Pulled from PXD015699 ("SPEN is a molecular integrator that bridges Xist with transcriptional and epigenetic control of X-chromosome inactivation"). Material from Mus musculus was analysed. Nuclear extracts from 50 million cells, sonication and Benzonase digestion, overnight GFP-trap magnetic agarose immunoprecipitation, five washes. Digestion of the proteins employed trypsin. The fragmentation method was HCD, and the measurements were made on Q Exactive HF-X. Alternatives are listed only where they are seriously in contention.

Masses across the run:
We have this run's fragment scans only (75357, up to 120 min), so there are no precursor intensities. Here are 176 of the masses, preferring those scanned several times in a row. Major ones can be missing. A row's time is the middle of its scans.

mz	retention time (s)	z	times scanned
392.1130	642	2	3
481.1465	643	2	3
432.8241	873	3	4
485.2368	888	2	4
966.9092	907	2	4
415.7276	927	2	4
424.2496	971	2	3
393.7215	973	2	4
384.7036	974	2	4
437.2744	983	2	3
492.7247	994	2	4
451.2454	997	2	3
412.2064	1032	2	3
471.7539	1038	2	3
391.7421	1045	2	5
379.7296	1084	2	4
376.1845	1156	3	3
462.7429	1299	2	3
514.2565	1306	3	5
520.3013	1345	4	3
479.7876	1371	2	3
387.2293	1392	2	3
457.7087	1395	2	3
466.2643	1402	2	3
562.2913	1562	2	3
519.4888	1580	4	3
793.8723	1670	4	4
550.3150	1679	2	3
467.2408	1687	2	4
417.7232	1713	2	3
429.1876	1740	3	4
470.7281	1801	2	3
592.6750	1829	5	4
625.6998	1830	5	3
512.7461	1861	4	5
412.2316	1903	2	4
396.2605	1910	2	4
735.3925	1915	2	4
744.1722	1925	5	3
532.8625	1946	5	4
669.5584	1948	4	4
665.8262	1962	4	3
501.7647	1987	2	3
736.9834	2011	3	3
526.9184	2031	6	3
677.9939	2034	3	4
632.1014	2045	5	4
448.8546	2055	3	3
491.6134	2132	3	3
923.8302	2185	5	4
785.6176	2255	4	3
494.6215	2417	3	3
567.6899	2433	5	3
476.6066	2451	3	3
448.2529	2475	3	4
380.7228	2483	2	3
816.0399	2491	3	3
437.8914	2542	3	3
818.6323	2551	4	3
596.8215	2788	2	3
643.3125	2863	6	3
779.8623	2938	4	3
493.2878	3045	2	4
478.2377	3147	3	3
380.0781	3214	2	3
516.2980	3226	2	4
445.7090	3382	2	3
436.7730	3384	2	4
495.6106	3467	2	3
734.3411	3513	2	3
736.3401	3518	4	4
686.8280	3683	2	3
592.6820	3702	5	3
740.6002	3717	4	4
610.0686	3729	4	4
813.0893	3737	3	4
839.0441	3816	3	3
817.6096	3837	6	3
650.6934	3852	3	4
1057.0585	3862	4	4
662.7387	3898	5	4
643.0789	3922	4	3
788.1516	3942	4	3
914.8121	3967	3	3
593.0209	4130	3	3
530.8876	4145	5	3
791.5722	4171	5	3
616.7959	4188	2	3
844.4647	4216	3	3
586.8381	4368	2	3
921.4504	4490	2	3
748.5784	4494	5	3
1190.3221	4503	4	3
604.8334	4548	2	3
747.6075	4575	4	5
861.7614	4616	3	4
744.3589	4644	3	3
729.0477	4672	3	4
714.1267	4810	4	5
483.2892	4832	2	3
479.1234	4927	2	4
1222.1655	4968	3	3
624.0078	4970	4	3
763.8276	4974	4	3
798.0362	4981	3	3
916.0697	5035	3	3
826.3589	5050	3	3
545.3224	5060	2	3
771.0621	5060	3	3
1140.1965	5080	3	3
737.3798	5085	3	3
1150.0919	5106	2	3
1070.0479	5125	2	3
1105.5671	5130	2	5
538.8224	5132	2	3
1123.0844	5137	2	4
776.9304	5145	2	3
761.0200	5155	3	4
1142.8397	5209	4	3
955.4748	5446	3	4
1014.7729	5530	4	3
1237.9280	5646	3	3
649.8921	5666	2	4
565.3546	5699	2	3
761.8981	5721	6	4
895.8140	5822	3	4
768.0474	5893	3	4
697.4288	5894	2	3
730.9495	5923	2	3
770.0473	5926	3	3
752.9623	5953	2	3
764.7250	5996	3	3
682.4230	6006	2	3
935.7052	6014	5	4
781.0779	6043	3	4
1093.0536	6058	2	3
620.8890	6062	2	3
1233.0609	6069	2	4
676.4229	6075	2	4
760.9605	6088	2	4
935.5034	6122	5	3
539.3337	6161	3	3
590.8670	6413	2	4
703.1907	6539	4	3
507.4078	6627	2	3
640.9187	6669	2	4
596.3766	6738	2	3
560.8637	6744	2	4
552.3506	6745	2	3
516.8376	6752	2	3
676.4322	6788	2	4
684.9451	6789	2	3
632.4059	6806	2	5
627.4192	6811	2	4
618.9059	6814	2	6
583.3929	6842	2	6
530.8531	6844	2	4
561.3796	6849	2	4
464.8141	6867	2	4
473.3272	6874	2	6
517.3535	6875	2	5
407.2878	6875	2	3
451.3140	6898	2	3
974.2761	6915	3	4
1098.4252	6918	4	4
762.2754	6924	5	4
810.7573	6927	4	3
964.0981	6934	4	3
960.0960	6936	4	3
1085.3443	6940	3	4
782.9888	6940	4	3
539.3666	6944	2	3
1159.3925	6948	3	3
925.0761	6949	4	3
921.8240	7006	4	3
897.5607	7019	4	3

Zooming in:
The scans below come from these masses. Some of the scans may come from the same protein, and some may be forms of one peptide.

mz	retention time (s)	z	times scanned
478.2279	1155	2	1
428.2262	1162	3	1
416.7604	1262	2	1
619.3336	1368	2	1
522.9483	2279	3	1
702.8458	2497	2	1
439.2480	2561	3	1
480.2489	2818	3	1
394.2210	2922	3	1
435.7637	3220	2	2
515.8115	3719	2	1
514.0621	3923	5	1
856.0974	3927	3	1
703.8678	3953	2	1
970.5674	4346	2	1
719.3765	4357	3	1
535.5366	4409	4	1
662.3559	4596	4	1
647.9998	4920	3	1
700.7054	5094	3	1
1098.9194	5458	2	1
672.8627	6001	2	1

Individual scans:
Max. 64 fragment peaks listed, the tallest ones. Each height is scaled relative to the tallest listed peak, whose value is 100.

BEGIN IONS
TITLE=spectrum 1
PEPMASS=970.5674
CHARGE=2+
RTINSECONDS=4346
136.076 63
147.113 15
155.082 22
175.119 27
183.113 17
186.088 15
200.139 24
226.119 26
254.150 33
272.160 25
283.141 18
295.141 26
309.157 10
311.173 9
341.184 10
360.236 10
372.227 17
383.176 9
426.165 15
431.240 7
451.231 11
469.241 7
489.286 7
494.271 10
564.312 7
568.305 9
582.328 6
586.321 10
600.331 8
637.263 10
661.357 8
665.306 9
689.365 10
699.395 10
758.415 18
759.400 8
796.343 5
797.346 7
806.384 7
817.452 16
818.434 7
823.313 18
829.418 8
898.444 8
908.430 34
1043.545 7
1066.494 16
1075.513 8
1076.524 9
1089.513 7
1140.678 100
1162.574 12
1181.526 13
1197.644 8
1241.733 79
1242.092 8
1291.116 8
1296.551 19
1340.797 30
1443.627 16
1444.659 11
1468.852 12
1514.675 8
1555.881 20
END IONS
Assignments:
  175.119 y1 +R
  360.236 y3 +KG
  489.286 y4 +E
  817.452 y7 +TNI
  1140.678 y10 +PLL
  1241.733 y11 +T
  1340.797 y12 +V
  1468.852 y13 +Q
  1555.881 y14 +S
  272.160 b3 +LSA
  600.331 b6 +LSQ
  699.395 b7 +V
  183.113 b2-H2O
  254.150 b3-H2O
  582.328 b6-H2O
Proposed peptides:
1. LSALSQVTPLLTNIEKGR - 0.90
Protein: LINE-1 type transposase domain-containing protein 1 (L1td1, Q587J6)

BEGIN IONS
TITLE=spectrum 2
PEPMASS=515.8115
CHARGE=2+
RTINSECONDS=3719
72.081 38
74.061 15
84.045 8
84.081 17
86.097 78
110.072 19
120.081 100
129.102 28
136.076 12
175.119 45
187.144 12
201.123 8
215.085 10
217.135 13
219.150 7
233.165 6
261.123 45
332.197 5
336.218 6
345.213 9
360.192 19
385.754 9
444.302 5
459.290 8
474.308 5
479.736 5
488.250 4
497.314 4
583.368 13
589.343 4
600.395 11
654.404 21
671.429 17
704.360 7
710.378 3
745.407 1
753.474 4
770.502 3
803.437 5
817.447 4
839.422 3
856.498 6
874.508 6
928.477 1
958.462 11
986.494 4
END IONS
Assignments:
  175.119 y1 +R
  444.302 y3 +IR
  600.395 y5 +GV
  671.429 y6 +A
  336.218 y6(2+)
  770.502 y7 +V
  385.754 y7(2+)
  459.290 y8(2+) +F
  261.123 b2 +[Acetyl]-AF
  360.192 b3 +V
  488.250 b5 +AG
  856.498 b8 +VIR
  583.368 y5-NH3
  654.404 y6-NH3
  753.474 y7-NH3
  332.197 a3
  72.081 immonium V
  86.097 immonium L/I
  120.081 immonium F
Proposed peptides:
1. [Acetyl]-AFVAGVIRR - 0.99
Protein: DNA mismatch repair protein Mlh1 (Mlh1, Q9JK91)
Probable second peptide in the scan: VPFTIFEEVHPTK [z=3] - y3 345.213, y6 710.378, y7 839.422, y8 986.494

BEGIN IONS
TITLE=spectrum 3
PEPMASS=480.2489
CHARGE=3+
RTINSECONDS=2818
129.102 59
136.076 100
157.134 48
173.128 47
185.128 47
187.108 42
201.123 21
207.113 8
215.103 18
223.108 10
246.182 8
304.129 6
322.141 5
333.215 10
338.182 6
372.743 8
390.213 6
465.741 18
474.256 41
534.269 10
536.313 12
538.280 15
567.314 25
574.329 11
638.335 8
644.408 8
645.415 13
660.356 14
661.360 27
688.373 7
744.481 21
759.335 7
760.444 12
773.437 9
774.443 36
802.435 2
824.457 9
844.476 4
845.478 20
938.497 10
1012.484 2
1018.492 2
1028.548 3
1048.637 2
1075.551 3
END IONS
Assignments:
  246.182 y2 +VK
  333.215 y3 +S
  567.314 y5 +SF
  824.457 y8 +SGI
  938.497 y9 +N
  1075.551 y10 +H
  538.280 y10(2+)
  638.335 y12(2+) +SI
  759.335 b7
  129.102 y1-H2O
  223.108 a2
  304.129 internal SFS-H2O
  322.141 internal SFS
  338.182 internal SIH
  136.076 immonium Y
Proposed peptides:
1. YSIHNSGISFSVK - 0.99
Protein: DNA mismatch repair protein Mlh1 (Mlh1, Q9JK91)

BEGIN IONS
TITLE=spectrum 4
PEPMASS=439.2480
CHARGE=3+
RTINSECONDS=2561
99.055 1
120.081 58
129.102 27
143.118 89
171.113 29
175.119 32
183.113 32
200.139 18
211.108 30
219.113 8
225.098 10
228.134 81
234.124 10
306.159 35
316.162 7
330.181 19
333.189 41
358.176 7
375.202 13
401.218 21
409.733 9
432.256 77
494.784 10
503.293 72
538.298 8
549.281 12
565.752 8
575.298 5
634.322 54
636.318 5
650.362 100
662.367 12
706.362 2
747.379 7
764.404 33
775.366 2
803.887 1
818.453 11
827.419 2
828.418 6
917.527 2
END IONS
Assignments: no ion series assigned
Proposed peptides: no confident match

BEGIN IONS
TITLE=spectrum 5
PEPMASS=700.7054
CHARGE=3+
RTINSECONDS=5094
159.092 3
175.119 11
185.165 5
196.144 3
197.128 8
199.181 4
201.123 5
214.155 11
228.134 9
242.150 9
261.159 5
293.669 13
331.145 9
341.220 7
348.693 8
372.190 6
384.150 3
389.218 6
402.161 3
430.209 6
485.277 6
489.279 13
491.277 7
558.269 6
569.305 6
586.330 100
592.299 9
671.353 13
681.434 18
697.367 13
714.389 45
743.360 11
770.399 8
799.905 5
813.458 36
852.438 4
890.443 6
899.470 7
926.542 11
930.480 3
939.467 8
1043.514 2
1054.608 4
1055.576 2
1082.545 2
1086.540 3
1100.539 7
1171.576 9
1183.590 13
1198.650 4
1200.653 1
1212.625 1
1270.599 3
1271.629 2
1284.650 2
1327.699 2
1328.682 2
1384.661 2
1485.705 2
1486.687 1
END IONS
Assignments:
  175.119 y1 +R
  491.277 y4 +KGM
  852.438 y7 +FVD
  939.467 y8 +S
  1086.540 y9 +F
  1183.590 y10 +P
  592.299 y10(2+)
  1384.661 y12 +NS
  1485.705 y13 +T
  743.360 y13(2+)
  799.905 y14(2+) +I
  242.150 b2 +QL
  389.218 b3 +F
  372.190 b3-NH3
  485.277 b4-NH3
  813.458 b7-NH3
  214.155 a2
Proposed peptides:
1. QLFLITNSPFSFVDKGMR - 0.99
Protein: 5'-nucleotidase domain containing 2 (Nt5dc2, A0A2I3BR81)

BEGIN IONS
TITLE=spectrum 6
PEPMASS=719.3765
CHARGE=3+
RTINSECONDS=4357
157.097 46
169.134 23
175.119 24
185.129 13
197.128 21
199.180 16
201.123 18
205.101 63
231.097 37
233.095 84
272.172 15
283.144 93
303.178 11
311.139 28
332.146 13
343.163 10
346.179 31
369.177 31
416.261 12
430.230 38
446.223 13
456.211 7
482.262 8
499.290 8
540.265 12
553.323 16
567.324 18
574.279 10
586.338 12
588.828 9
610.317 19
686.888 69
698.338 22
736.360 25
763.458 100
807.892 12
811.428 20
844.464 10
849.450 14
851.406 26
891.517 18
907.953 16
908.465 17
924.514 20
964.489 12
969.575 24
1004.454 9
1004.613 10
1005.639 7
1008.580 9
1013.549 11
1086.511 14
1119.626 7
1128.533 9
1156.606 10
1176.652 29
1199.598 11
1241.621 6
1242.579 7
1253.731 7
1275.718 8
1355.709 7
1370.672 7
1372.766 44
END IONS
Assignments:
  175.119 y1 +R
  303.178 y2 +Q
  416.261 y3 +I
  553.323 y4 +H
  763.458 y6 +PL
  891.517 y7 +Q
  1119.626 y9 +DL
  1176.652 y10 +G
  588.828 y10(2+)
  1275.718 y11 +V
  1372.766 y12 +P
  686.888 y12(2+)
  311.139 b2 +YF
  283.144 a2
  369.177 internal PVGD
  482.262 internal PVGDL
  610.317 internal PVGDLQ
Proposed peptides:
1. YFTSDGLPVGDLQPLHIQR - 0.99
Protein: Mdm2-binding protein (Mtbp, Q8BJS8)

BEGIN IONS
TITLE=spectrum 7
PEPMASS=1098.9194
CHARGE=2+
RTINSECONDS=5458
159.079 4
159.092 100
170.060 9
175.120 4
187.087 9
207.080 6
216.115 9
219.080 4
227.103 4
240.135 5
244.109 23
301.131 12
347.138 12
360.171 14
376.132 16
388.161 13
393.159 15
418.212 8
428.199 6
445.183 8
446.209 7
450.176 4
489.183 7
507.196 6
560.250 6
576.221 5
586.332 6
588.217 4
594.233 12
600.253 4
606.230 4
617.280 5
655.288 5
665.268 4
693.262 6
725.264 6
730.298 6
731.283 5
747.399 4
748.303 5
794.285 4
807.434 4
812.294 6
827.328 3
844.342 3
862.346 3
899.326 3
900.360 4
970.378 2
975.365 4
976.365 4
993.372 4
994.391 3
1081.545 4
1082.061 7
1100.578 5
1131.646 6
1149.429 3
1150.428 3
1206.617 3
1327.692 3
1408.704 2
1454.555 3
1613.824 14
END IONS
Assignments:
  207.080 y2 +GM
  393.159 y3 +W
  450.176 y4 +G
  507.196 y5 +G
  594.233 y6 +S
  725.264 y7 +M
  812.294 y8 +S
  899.326 y9 +S
  159.079 b2 +AS
  347.138 b4 +MG
  446.209 b5 +V
  560.250 b6 +N
  617.280 b7 +G
  748.303 b8 +M
  862.346 b10 +GG
  576.221 y6-H2O
  794.285 y8-H2O
  428.199 b5-H2O
  600.253 b7-NH3
  730.298 b8-H2O
  731.283 b8-NH3
  844.342 b10-H2O
  975.365 b11-H2O
  976.365 b11-NH3
  1149.429 b13-H2O
  1150.428 b13-NH3
  1454.555 b16-H2O
  418.212 a5
  219.080 internal SM
  244.109 internal GW
  301.131 internal GGW
  388.161 internal SGGW
  159.092 immonium W
Proposed peptides:
1. ASMGVNGMGGMSSMSSMSGGWGM - 0.99
Protein: Heterogeneous nuclear ribonucleoprotein H1 (Hnrnph1, Q8C2Q7)

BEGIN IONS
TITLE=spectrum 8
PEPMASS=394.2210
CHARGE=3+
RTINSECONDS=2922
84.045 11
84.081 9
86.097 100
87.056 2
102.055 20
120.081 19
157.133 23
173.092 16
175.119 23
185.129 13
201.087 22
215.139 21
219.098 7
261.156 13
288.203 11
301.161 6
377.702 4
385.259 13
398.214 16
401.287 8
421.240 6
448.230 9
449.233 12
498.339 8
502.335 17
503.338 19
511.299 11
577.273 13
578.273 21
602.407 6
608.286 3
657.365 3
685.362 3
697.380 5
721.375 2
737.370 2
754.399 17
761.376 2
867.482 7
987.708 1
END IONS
Assignments:
  261.156 y2 +NK
  398.214 y3 +H
  511.299 y4 +L
  697.380 y5 +W
  754.399 y6 +G
  377.702 y6(2+)
  867.482 y7 +L
  185.129 b2 +LA
  737.370 y6-NH3
  157.133 a2
  173.092 internal AE-CO
  201.087 internal AE
  84.045 immonium E-H2O
  84.081 immonium K-NH3
  86.097 immonium L/I
  87.056 immonium N
  102.055 immonium E
Proposed peptides:
1. LAELGWLHNK - 0.99
Protein: Gamma-tubulin complex component 3 (Tubgcp3, P58854)
Probable second peptide in the scan: RGSFEVTLLR [z=3] - y1 175.119, y2 288.203, b3 301.161, y3 401.287, b4 448.230, y4 502.335, b5 577.273

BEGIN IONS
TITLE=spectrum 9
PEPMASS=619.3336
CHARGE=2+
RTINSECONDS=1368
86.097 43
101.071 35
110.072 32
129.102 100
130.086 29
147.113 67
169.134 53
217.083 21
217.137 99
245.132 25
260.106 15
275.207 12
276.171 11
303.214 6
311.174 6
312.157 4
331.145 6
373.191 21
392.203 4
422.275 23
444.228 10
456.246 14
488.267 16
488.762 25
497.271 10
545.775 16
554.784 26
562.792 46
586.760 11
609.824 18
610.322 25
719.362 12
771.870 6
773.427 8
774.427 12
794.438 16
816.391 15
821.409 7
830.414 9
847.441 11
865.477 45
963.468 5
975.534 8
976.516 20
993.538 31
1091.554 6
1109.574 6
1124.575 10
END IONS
Assignments:
  147.113 y1 +K
  275.207 y2 +K
  422.275 y3 +F
  794.438 y6 +KED
  865.477 y7 +A
  993.538 y8 +Q
  497.271 y8(2+)
  1124.575 y9 +M
  562.792 y9(2+)
  245.132 b2 +IM
  373.191 b3 +Q
  444.228 b4 +A
  816.391 b7 +KED
  963.468 b8 +F
  1091.554 b9 +K
  129.102 y1-H2O
  130.086 y1-NH3
  975.534 y8-H2O
  976.516 y8-NH3
  488.267 y8-H2O(2+)
  488.762 y8-NH3(2+)
  217.137 a2
  260.106 internal MQ
  276.171 internal FK
  331.145 internal MQA
  86.097 immonium L/I
  101.071 immonium Q
Proposed peptides:
1. IMQAKEDFKK - 0.99
Protein: Transcription elongation regulator 1 (Tcerg1, Q8CGF7)

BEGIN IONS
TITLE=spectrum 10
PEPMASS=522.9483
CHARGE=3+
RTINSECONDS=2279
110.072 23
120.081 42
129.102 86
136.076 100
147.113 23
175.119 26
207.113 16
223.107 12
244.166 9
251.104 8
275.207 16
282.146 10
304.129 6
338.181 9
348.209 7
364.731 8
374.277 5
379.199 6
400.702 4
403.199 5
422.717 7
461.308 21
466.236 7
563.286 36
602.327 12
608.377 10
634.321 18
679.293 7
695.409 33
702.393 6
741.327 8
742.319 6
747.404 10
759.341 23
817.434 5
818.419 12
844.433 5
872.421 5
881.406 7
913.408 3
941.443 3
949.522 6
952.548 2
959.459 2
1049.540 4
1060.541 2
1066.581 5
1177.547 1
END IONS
Against scan 3, this peptide measures about 128.10 Da heavier. Shared peaks include that scan's b7. Shifted by that mass: that scan's y2 to 374.277 (y3 here), y3 to 461.308 (y4 here), y5 to 695.409 (y6 here), y8 to 952.548 (y9 here), y9 to 1066.581 (y10 here).
Assignments:
  147.113 y1 +K
  275.207 y2 +K
  374.277 y3 +V
  461.308 y4 +S
  608.377 y5 +F
  695.409 y6 +S
  348.209 y6(2+)
  952.548 y9 +SGI
  1066.581 y10 +N
  602.327 y11(2+) +H
  702.393 y13(2+) +SI
  251.104 b2 +YS
  759.341 b7
  872.421 b8 +I
  959.459 b9 +S
  129.102 y1-H2O
  741.327 b7-H2O
  742.319 b7-NH3
  941.443 b9-H2O
  223.107 a2
  844.433 a8
  338.181 internal SIH
  110.072 immonium H
  120.081 immonium F
  136.076 immonium Y
Proposed peptides:
1. YSIHNSGISFSVKK - 0.99
Protein: DNA mismatch repair protein Mlh1 (Mlh1, Q9JK91)
Probable second peptide in the scan: M[Oxidation]QKEITALAPSTMK [z=3] - y3 379.199, y4 466.236, y5 563.286, y6 634.321, y7 747.404

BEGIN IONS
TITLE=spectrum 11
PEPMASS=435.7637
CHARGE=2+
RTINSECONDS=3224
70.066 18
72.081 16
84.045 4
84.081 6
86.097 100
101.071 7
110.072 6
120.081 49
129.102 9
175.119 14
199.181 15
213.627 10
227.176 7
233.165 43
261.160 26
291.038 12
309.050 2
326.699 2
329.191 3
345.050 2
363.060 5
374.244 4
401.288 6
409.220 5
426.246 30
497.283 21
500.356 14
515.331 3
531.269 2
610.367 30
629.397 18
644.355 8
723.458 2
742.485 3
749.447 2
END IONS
Assignments:
  175.119 y1 +R
  329.191 y3 +PG
  426.246 y4 +P
  213.627 y4(2+)
  497.283 y5 +A
  610.367 y6 +L
  723.458 y7 +L
  261.160 b2 +FL
  374.244 b3 +L
  409.220 y4-NH3
  233.165 a2
  199.181 internal LL-CO
  227.176 internal LL
  70.066 immonium P
  86.097 immonium L/I
  120.081 immonium F
Proposed peptides:
1. FLLAPPGR - 0.99
Protein: Krueppel-like factor 2 (Klf2, Q60843)

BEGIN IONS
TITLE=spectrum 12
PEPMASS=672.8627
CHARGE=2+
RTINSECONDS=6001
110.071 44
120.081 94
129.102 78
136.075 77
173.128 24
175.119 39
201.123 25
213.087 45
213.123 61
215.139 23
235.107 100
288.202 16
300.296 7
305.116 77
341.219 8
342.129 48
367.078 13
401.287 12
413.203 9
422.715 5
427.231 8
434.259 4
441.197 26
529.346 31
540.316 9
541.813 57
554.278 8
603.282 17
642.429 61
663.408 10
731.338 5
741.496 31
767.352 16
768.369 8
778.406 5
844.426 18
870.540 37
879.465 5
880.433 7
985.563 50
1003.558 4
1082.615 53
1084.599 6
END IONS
Assignments:
  175.119 y1 +R
  288.202 y2 +I
  401.287 y3 +L
  529.346 y4 +Q
  642.429 y5 +L
  741.496 y6 +V
  870.540 y7 +E
  985.563 y8 +D
  1082.615 y9 +P
  541.813 y9(2+)
  235.107 a2
  213.087 internal PD
  341.219 internal VLQ
  342.129 internal PDE
  441.197 internal PDEV
  554.278 internal PDEVL
  120.081 immonium F
Proposed peptides:
1. DFPDEVLQLIR - 0.99
Protein: Mitochondrial tRNA methylthiotransferase CDK5RAP1 (Cdk5rap1, Q8BTW8)

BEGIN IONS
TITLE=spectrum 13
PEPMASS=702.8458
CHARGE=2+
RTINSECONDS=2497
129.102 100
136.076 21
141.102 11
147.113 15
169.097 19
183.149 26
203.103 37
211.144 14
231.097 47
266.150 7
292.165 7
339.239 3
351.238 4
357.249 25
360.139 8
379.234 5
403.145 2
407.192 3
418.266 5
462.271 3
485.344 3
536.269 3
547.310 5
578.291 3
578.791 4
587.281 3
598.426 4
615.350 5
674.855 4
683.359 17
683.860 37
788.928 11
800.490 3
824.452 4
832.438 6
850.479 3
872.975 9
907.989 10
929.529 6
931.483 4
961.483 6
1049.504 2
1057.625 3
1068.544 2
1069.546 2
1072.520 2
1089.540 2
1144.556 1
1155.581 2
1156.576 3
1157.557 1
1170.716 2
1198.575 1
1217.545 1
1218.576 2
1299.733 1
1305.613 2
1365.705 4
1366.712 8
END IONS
Assignments:
  147.113 y1 +K
  418.266 y4 +GLT
  547.310 y5 +E
  832.438 y8 +DAV
  961.483 y9 +E
  1089.540 y10 +Q
  1218.576 y11 +E
  1305.613 y12 +S
  129.102 y1-H2O
  1072.520 y10-NH3
  536.269 y10-H2O(2+)
  169.097 b2-H2O
Proposed peptides:
1. VSEQEDAVEGLTK - 0.90
Protein: LINE-1 type transposase domain-containing protein 1 (L1td1, Q587J6)
Probable second peptide in the scan: TEEPAPIPISHSAASPQGSVK [z=3] - b2 231.097, b3 360.139, y6 615.350, y10 931.483, y11 1068.544, y12 1155.581, y14 1365.705

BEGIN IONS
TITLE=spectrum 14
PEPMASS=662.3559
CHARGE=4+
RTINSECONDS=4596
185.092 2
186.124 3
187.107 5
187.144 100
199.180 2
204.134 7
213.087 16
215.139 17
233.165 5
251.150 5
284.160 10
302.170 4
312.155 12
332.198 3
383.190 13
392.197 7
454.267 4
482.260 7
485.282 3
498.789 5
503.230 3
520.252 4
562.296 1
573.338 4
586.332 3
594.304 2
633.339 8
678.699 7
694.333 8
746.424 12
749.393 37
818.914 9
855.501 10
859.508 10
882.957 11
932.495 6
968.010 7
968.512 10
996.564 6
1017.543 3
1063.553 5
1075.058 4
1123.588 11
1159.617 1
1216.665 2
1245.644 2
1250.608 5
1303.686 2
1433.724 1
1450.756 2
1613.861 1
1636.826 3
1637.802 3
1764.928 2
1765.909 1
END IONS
Assignments:
  204.134 y2 +GK
  392.197 y4 +GM
  520.252 y5 +Q
  633.339 y6 +L
  746.424 y7 +L
  859.508 y8 +L
  996.564 y9 +H
  498.789 y9(2+)
  1159.617 y10 +Y
  1216.665 y11 +G
  1303.686 y12 +S
  1450.756 y13 +F
  1636.826 y15 +GE
  818.914 y15(2+)
  1764.928 y16 +K
  882.957 y16(2+)
  932.495 y17(2+) +V
  968.010 y18(2+) +A
  1017.543 y19(2+) +V
  678.699 y19(3+)
  1075.058 y20(2+) +D
  1123.588 y21(2+) +P
  749.393 y21(3+)
  215.139 b2 +TI
  302.170 b3 +S
  186.124 y2-H2O
  187.107 y2-NH3
  503.230 y5-NH3
  1433.724 y13-NH3
  284.160 b3-H2O
  187.144 a2
  185.092 internal PD-CO
  213.087 internal PD
  251.150 internal HL
  312.155 internal VPD
  383.190 internal PDVA
  482.260 internal PDVAV
  968.512 y18(2+) iso1
Proposed peptides:
1. TISVPDVAVKGEFSGYHLLLQGMGK - 0.99
Protein: Mdm2-binding protein (Mtbp, Q8BJS8)

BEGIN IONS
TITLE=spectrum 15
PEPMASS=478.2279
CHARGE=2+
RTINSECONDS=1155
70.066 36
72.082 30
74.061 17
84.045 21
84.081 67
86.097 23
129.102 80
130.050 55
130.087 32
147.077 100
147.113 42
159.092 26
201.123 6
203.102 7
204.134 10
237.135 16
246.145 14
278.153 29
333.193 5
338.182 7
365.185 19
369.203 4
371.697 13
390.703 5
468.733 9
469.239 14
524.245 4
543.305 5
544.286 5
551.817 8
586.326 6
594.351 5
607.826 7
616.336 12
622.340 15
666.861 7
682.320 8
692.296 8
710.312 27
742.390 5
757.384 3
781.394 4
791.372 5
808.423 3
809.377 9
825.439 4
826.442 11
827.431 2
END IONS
Assignments:
  147.077 y1 +Q
  246.145 y2 +V
  237.135 b2 +VH
  338.182 b3 +T
  524.245 b5 +GE
  710.312 b7 +GE
  809.377 b8 +V
  130.050 y1-NH3
  692.296 b7-H2O
  791.372 b8-H2O
  682.320 a7
  72.082 immonium V
  74.061 immonium T
  84.045 immonium E-H2O
Proposed peptides:
1. VHTGEGEVQ - 0.99
Protein: Zinc finger and SCAN domain-containing protein 21 (Zscan21, Q07231)

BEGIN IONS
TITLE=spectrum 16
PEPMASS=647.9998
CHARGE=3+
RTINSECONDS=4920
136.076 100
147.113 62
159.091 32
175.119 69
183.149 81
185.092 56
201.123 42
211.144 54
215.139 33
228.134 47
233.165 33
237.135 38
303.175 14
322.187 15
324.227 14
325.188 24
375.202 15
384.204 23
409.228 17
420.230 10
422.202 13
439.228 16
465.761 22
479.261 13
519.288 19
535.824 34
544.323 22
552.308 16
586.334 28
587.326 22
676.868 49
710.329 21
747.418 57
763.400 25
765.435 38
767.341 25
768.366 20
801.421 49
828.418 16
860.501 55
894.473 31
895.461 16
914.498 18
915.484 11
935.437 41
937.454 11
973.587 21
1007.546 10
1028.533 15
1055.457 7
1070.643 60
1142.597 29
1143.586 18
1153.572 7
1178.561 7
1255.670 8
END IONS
Assignments:
  147.113 y1 +K
  519.288 y4 +QMI
  765.435 y6 +FV
  894.473 y7 +E
  1007.546 y8 +L
  384.204 b3 +VFH
  710.329 b5 +YY
  767.341 b6 +G
  935.437 b8 +PA
  439.228 y7-NH3(2+)
  375.202 internal FVQ
  136.076 immonium Y
Proposed peptides:
1. VFHYYGPALEFVQMIK - 0.99
Protein: Mdm2-binding protein (Mtbp, Q8BJS8)

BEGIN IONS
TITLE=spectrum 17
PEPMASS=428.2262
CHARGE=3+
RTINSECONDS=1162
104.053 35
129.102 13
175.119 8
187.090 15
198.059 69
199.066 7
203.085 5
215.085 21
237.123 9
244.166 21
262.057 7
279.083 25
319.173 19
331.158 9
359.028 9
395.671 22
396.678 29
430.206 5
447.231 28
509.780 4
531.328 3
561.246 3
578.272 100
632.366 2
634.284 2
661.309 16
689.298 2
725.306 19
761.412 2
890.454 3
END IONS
Assignments:
  531.328 y4
  632.366 y5 +T
  761.412 y6 +E
  890.454 y7 +E
  509.780 y8(2+) +K
  129.102 y1-H2O
  237.123 a2
Proposed peptides:
1. TYKEETLDRK - 0.90
Protein: LINE-1 type transposase domain-containing protein 1 (L1td1, Q587J6)
Probable second peptide in the scan: MM[Oxidation]MQSGR [z=2] - y1 175.119, b2 279.083, y3 319.173, y4 447.231, y5 578.272, y6 725.306

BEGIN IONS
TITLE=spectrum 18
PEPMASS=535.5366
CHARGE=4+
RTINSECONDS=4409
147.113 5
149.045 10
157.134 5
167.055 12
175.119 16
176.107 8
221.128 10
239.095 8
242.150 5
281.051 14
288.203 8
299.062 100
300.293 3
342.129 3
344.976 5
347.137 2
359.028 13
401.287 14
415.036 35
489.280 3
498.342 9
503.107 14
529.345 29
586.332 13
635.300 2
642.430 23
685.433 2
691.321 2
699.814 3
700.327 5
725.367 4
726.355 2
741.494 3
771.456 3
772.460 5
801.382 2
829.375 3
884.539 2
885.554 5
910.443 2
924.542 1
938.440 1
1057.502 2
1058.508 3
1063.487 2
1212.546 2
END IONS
Against scan 12, the neutral mass is about 794.41 Da heavier. The peaks in common include scan 12's y1, y2, y3, y4, y5 and y6.
Assignments:
  175.119 y1 +R
  288.203 y2 +I
  401.287 y3 +L
  529.345 y4 +Q
  642.430 y5 +L
  741.494 y6 +V
  910.443 b8
  1057.502 b9 +F
  635.300 b11(2+) +PD
  699.814 b12(2+) +E
  221.128 a2
  342.129 internal PDE
  700.327 internal PKDFPD
  1058.508 b9 iso1
Proposed peptides:
1. FTSPHPKDFPDEVLQLIR - 0.99
Protein: Mitochondrial tRNA methylthiotransferase CDK5RAP1 (Cdk5rap1, Q8BTW8)

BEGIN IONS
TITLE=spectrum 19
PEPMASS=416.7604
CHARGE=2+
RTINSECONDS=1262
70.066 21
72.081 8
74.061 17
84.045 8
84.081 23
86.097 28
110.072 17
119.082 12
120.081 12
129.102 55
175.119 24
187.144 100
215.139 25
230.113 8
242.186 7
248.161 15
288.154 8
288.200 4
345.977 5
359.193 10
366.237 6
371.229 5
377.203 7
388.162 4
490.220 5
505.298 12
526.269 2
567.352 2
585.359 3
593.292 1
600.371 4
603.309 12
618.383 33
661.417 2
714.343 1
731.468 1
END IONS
Assignments:
  248.161 y2 +TK
  377.203 y3 +E
  505.298 y4 +K
  618.383 y5 +L
  731.468 y6 +L
  366.237 y6(2+)
  215.139 b2 +TL
  585.359 b5 +LKE
  129.102 y1-H2O
  359.193 y3-H2O
  600.371 y5-H2O
  567.352 b5-H2O
  74.061 a1
  187.144 a2
  242.186 internal LK
  371.229 internal LKE
  84.045 immonium E-H2O
  84.081 immonium K-NH3
  86.097 immonium L/I
Proposed peptides:
1. TLLKETK - 0.99
Protein: Transcription elongation regulator 1 (Tcerg1, Q8CGF7)

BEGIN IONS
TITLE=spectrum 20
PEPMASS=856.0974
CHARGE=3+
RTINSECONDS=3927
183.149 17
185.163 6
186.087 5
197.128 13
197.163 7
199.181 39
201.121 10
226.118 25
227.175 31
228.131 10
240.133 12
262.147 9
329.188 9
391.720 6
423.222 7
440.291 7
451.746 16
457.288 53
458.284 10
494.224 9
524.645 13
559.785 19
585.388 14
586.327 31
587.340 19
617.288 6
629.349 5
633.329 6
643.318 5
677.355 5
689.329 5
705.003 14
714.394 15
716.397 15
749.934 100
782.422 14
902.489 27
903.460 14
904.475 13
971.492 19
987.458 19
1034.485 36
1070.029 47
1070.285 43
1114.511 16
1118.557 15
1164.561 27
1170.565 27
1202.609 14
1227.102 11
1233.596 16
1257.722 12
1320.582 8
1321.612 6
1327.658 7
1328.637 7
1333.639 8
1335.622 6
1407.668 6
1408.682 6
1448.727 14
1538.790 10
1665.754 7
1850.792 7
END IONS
Assignments:
  457.288 y4
  585.388 y5 +K
  902.489 y8 +GEM
  451.746 y8(2+)
  1118.557 y10 +SE
  559.785 y10(2+)
  1233.596 y11 +D
  1170.565 y19(2+)
  1227.102 y20(2+) +L
  227.175 b2 +IL
  1448.727 b11
  199.181 a2
Proposed peptides:
1. ILIDIREYWMDSEGEMKPGRK - 0.90
Protein: Activated RNA polymerase II transcriptional coactivator p15 (Sub1, P11031)

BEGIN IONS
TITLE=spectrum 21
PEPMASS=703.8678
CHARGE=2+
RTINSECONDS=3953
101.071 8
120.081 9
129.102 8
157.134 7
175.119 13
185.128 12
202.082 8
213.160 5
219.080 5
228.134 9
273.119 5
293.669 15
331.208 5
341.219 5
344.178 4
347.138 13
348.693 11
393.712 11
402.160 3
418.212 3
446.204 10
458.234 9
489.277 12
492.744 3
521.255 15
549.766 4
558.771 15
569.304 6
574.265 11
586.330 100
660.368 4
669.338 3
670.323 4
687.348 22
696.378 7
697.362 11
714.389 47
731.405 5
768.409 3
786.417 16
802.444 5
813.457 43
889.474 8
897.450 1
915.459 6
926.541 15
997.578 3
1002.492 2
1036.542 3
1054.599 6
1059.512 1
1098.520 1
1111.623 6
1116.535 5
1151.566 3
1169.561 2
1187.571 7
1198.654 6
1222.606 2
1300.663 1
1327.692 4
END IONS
Assignments:
  175.119 y1 +R
  331.208 y3 +VG
  660.368 y6 +TLD
  731.405 y7 +A
  802.444 y8 +A
  889.474 y9 +S
  1036.542 y10 +F
  1151.566 y11 +D
  1222.606 y12 +A
  185.128 b2 +LA
  157.134 a2
  120.081 immonium F
Proposed peptides:
1. LAADFSAATLDVGR - 0.99
Protein: LINE-1 type transposase domain-containing protein 1 (L1td1, Q587J6)

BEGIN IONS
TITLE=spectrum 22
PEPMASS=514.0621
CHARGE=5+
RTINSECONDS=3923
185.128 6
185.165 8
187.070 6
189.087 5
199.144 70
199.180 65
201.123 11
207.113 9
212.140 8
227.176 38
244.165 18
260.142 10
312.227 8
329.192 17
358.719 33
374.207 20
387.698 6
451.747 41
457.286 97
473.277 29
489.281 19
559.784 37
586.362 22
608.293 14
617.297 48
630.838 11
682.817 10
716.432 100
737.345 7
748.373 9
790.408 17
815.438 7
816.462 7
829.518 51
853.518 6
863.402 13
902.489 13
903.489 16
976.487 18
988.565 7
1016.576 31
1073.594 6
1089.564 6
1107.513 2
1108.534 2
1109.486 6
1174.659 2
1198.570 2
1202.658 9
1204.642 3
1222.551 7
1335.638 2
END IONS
The same neutral mass as scan 20, at another charge and at about the same time. Shared peaks include scan 20's b2, y4, y8, y8(2+) and y10(2+).
Assignments:
  457.286 y4
  358.719 y6(2+) +MK
  902.489 y8 +GE
  451.747 y8(2+)
  559.784 y10(2+) +SE
  617.297 y11(2+) +D
  682.817 y12(2+) +M
  227.176 b2 +IL
  853.518 b7
  1016.576 b8 +Y
  1202.658 b9 +W
  608.293 y11-H2O(2+)
  199.180 a2
  1174.659 a9
  187.070 internal EG
  260.142 internal MK
Proposed peptides:
1. ILIDIREYWMDSEGEMKPGRK - 0.90
Protein: Activated RNA polymerase II transcriptional coactivator p15 (Sub1, P11031)

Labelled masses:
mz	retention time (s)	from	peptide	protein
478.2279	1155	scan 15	VHTGEGEVQ	Zscan21
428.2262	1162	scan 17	TYKEETLDRK	L1td1
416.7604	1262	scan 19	TLLKETK	Tcerg1
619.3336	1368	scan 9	IMQAKEDFKK	Tcerg1
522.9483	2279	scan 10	YSIHNSGISFSVKK	Mlh1
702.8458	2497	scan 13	VSEQEDAVEGLTK	L1td1
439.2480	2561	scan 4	unknown	-
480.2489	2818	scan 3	YSIHNSGISFSVK	Mlh1
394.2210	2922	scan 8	LAELGWLHNK	Tubgcp3
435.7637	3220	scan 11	FLLAPPGR	Klf2
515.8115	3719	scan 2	[Acetyl]-AFVAGVIRR	Mlh1
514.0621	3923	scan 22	ILIDIREYWMDSEGEMKPGRK	Sub1
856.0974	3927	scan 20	ILIDIREYWMDSEGEMKPGRK	Sub1
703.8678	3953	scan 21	LAADFSAATLDVGR	L1td1
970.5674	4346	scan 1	LSALSQVTPLLTNIEKGR	L1td1
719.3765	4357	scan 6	YFTSDGLPVGDLQPLHIQR	Mtbp
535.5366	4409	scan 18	FTSPHPKDFPDEVLQLIR	Cdk5rap1
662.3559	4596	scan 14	TISVPDVAVKGEFSGYHLLLQGMGK	Mtbp
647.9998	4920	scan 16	VFHYYGPALEFVQMIK	Mtbp
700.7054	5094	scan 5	QLFLITNSPFSFVDKGMR	Nt5dc2
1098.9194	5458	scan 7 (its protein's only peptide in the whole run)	ASMGVNGMGGMSSMSSMSGGWGM	Hnrnph1 (rests on one peptide)
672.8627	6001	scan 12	DFPDEVLQLIR	Cdk5rap1

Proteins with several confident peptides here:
- Scans 1, 13, 17 and 21: 4 peptides of LINE-1 type transposase domain-containing protein 1 (L1td1, Q587J6). These scans cover residues 205-218, 328-337, 494-511 and 582-594 of its 782 residues.
- Scans 2, 3 and 10: 3 peptides of DNA mismatch repair protein Mlh1 (Mlh1, Q9JK91). These scans cover residues 2-10 and 183-196 of its 760 residues.
- Scans 6, 14 and 16: 3 peptides of Mdm2-binding protein (Mtbp, Q8BJS8). These scans cover residues 288-303, 380-404 and 603-621 of its 894 residues.
- Scans 9 and 19: 2 peptides of Transcription elongation regulator 1 (Tcerg1, Q8CGF7). These scans cover residues 727-736 and 1023-1029 of its 1100 residues.
- Scans 12 and 18: 2 peptides of Mitochondrial tRNA methylthiotransferase CDK5RAP1 (Cdk5rap1, Q8BTW8). These scans cover residues 357-374 of its 588 residues.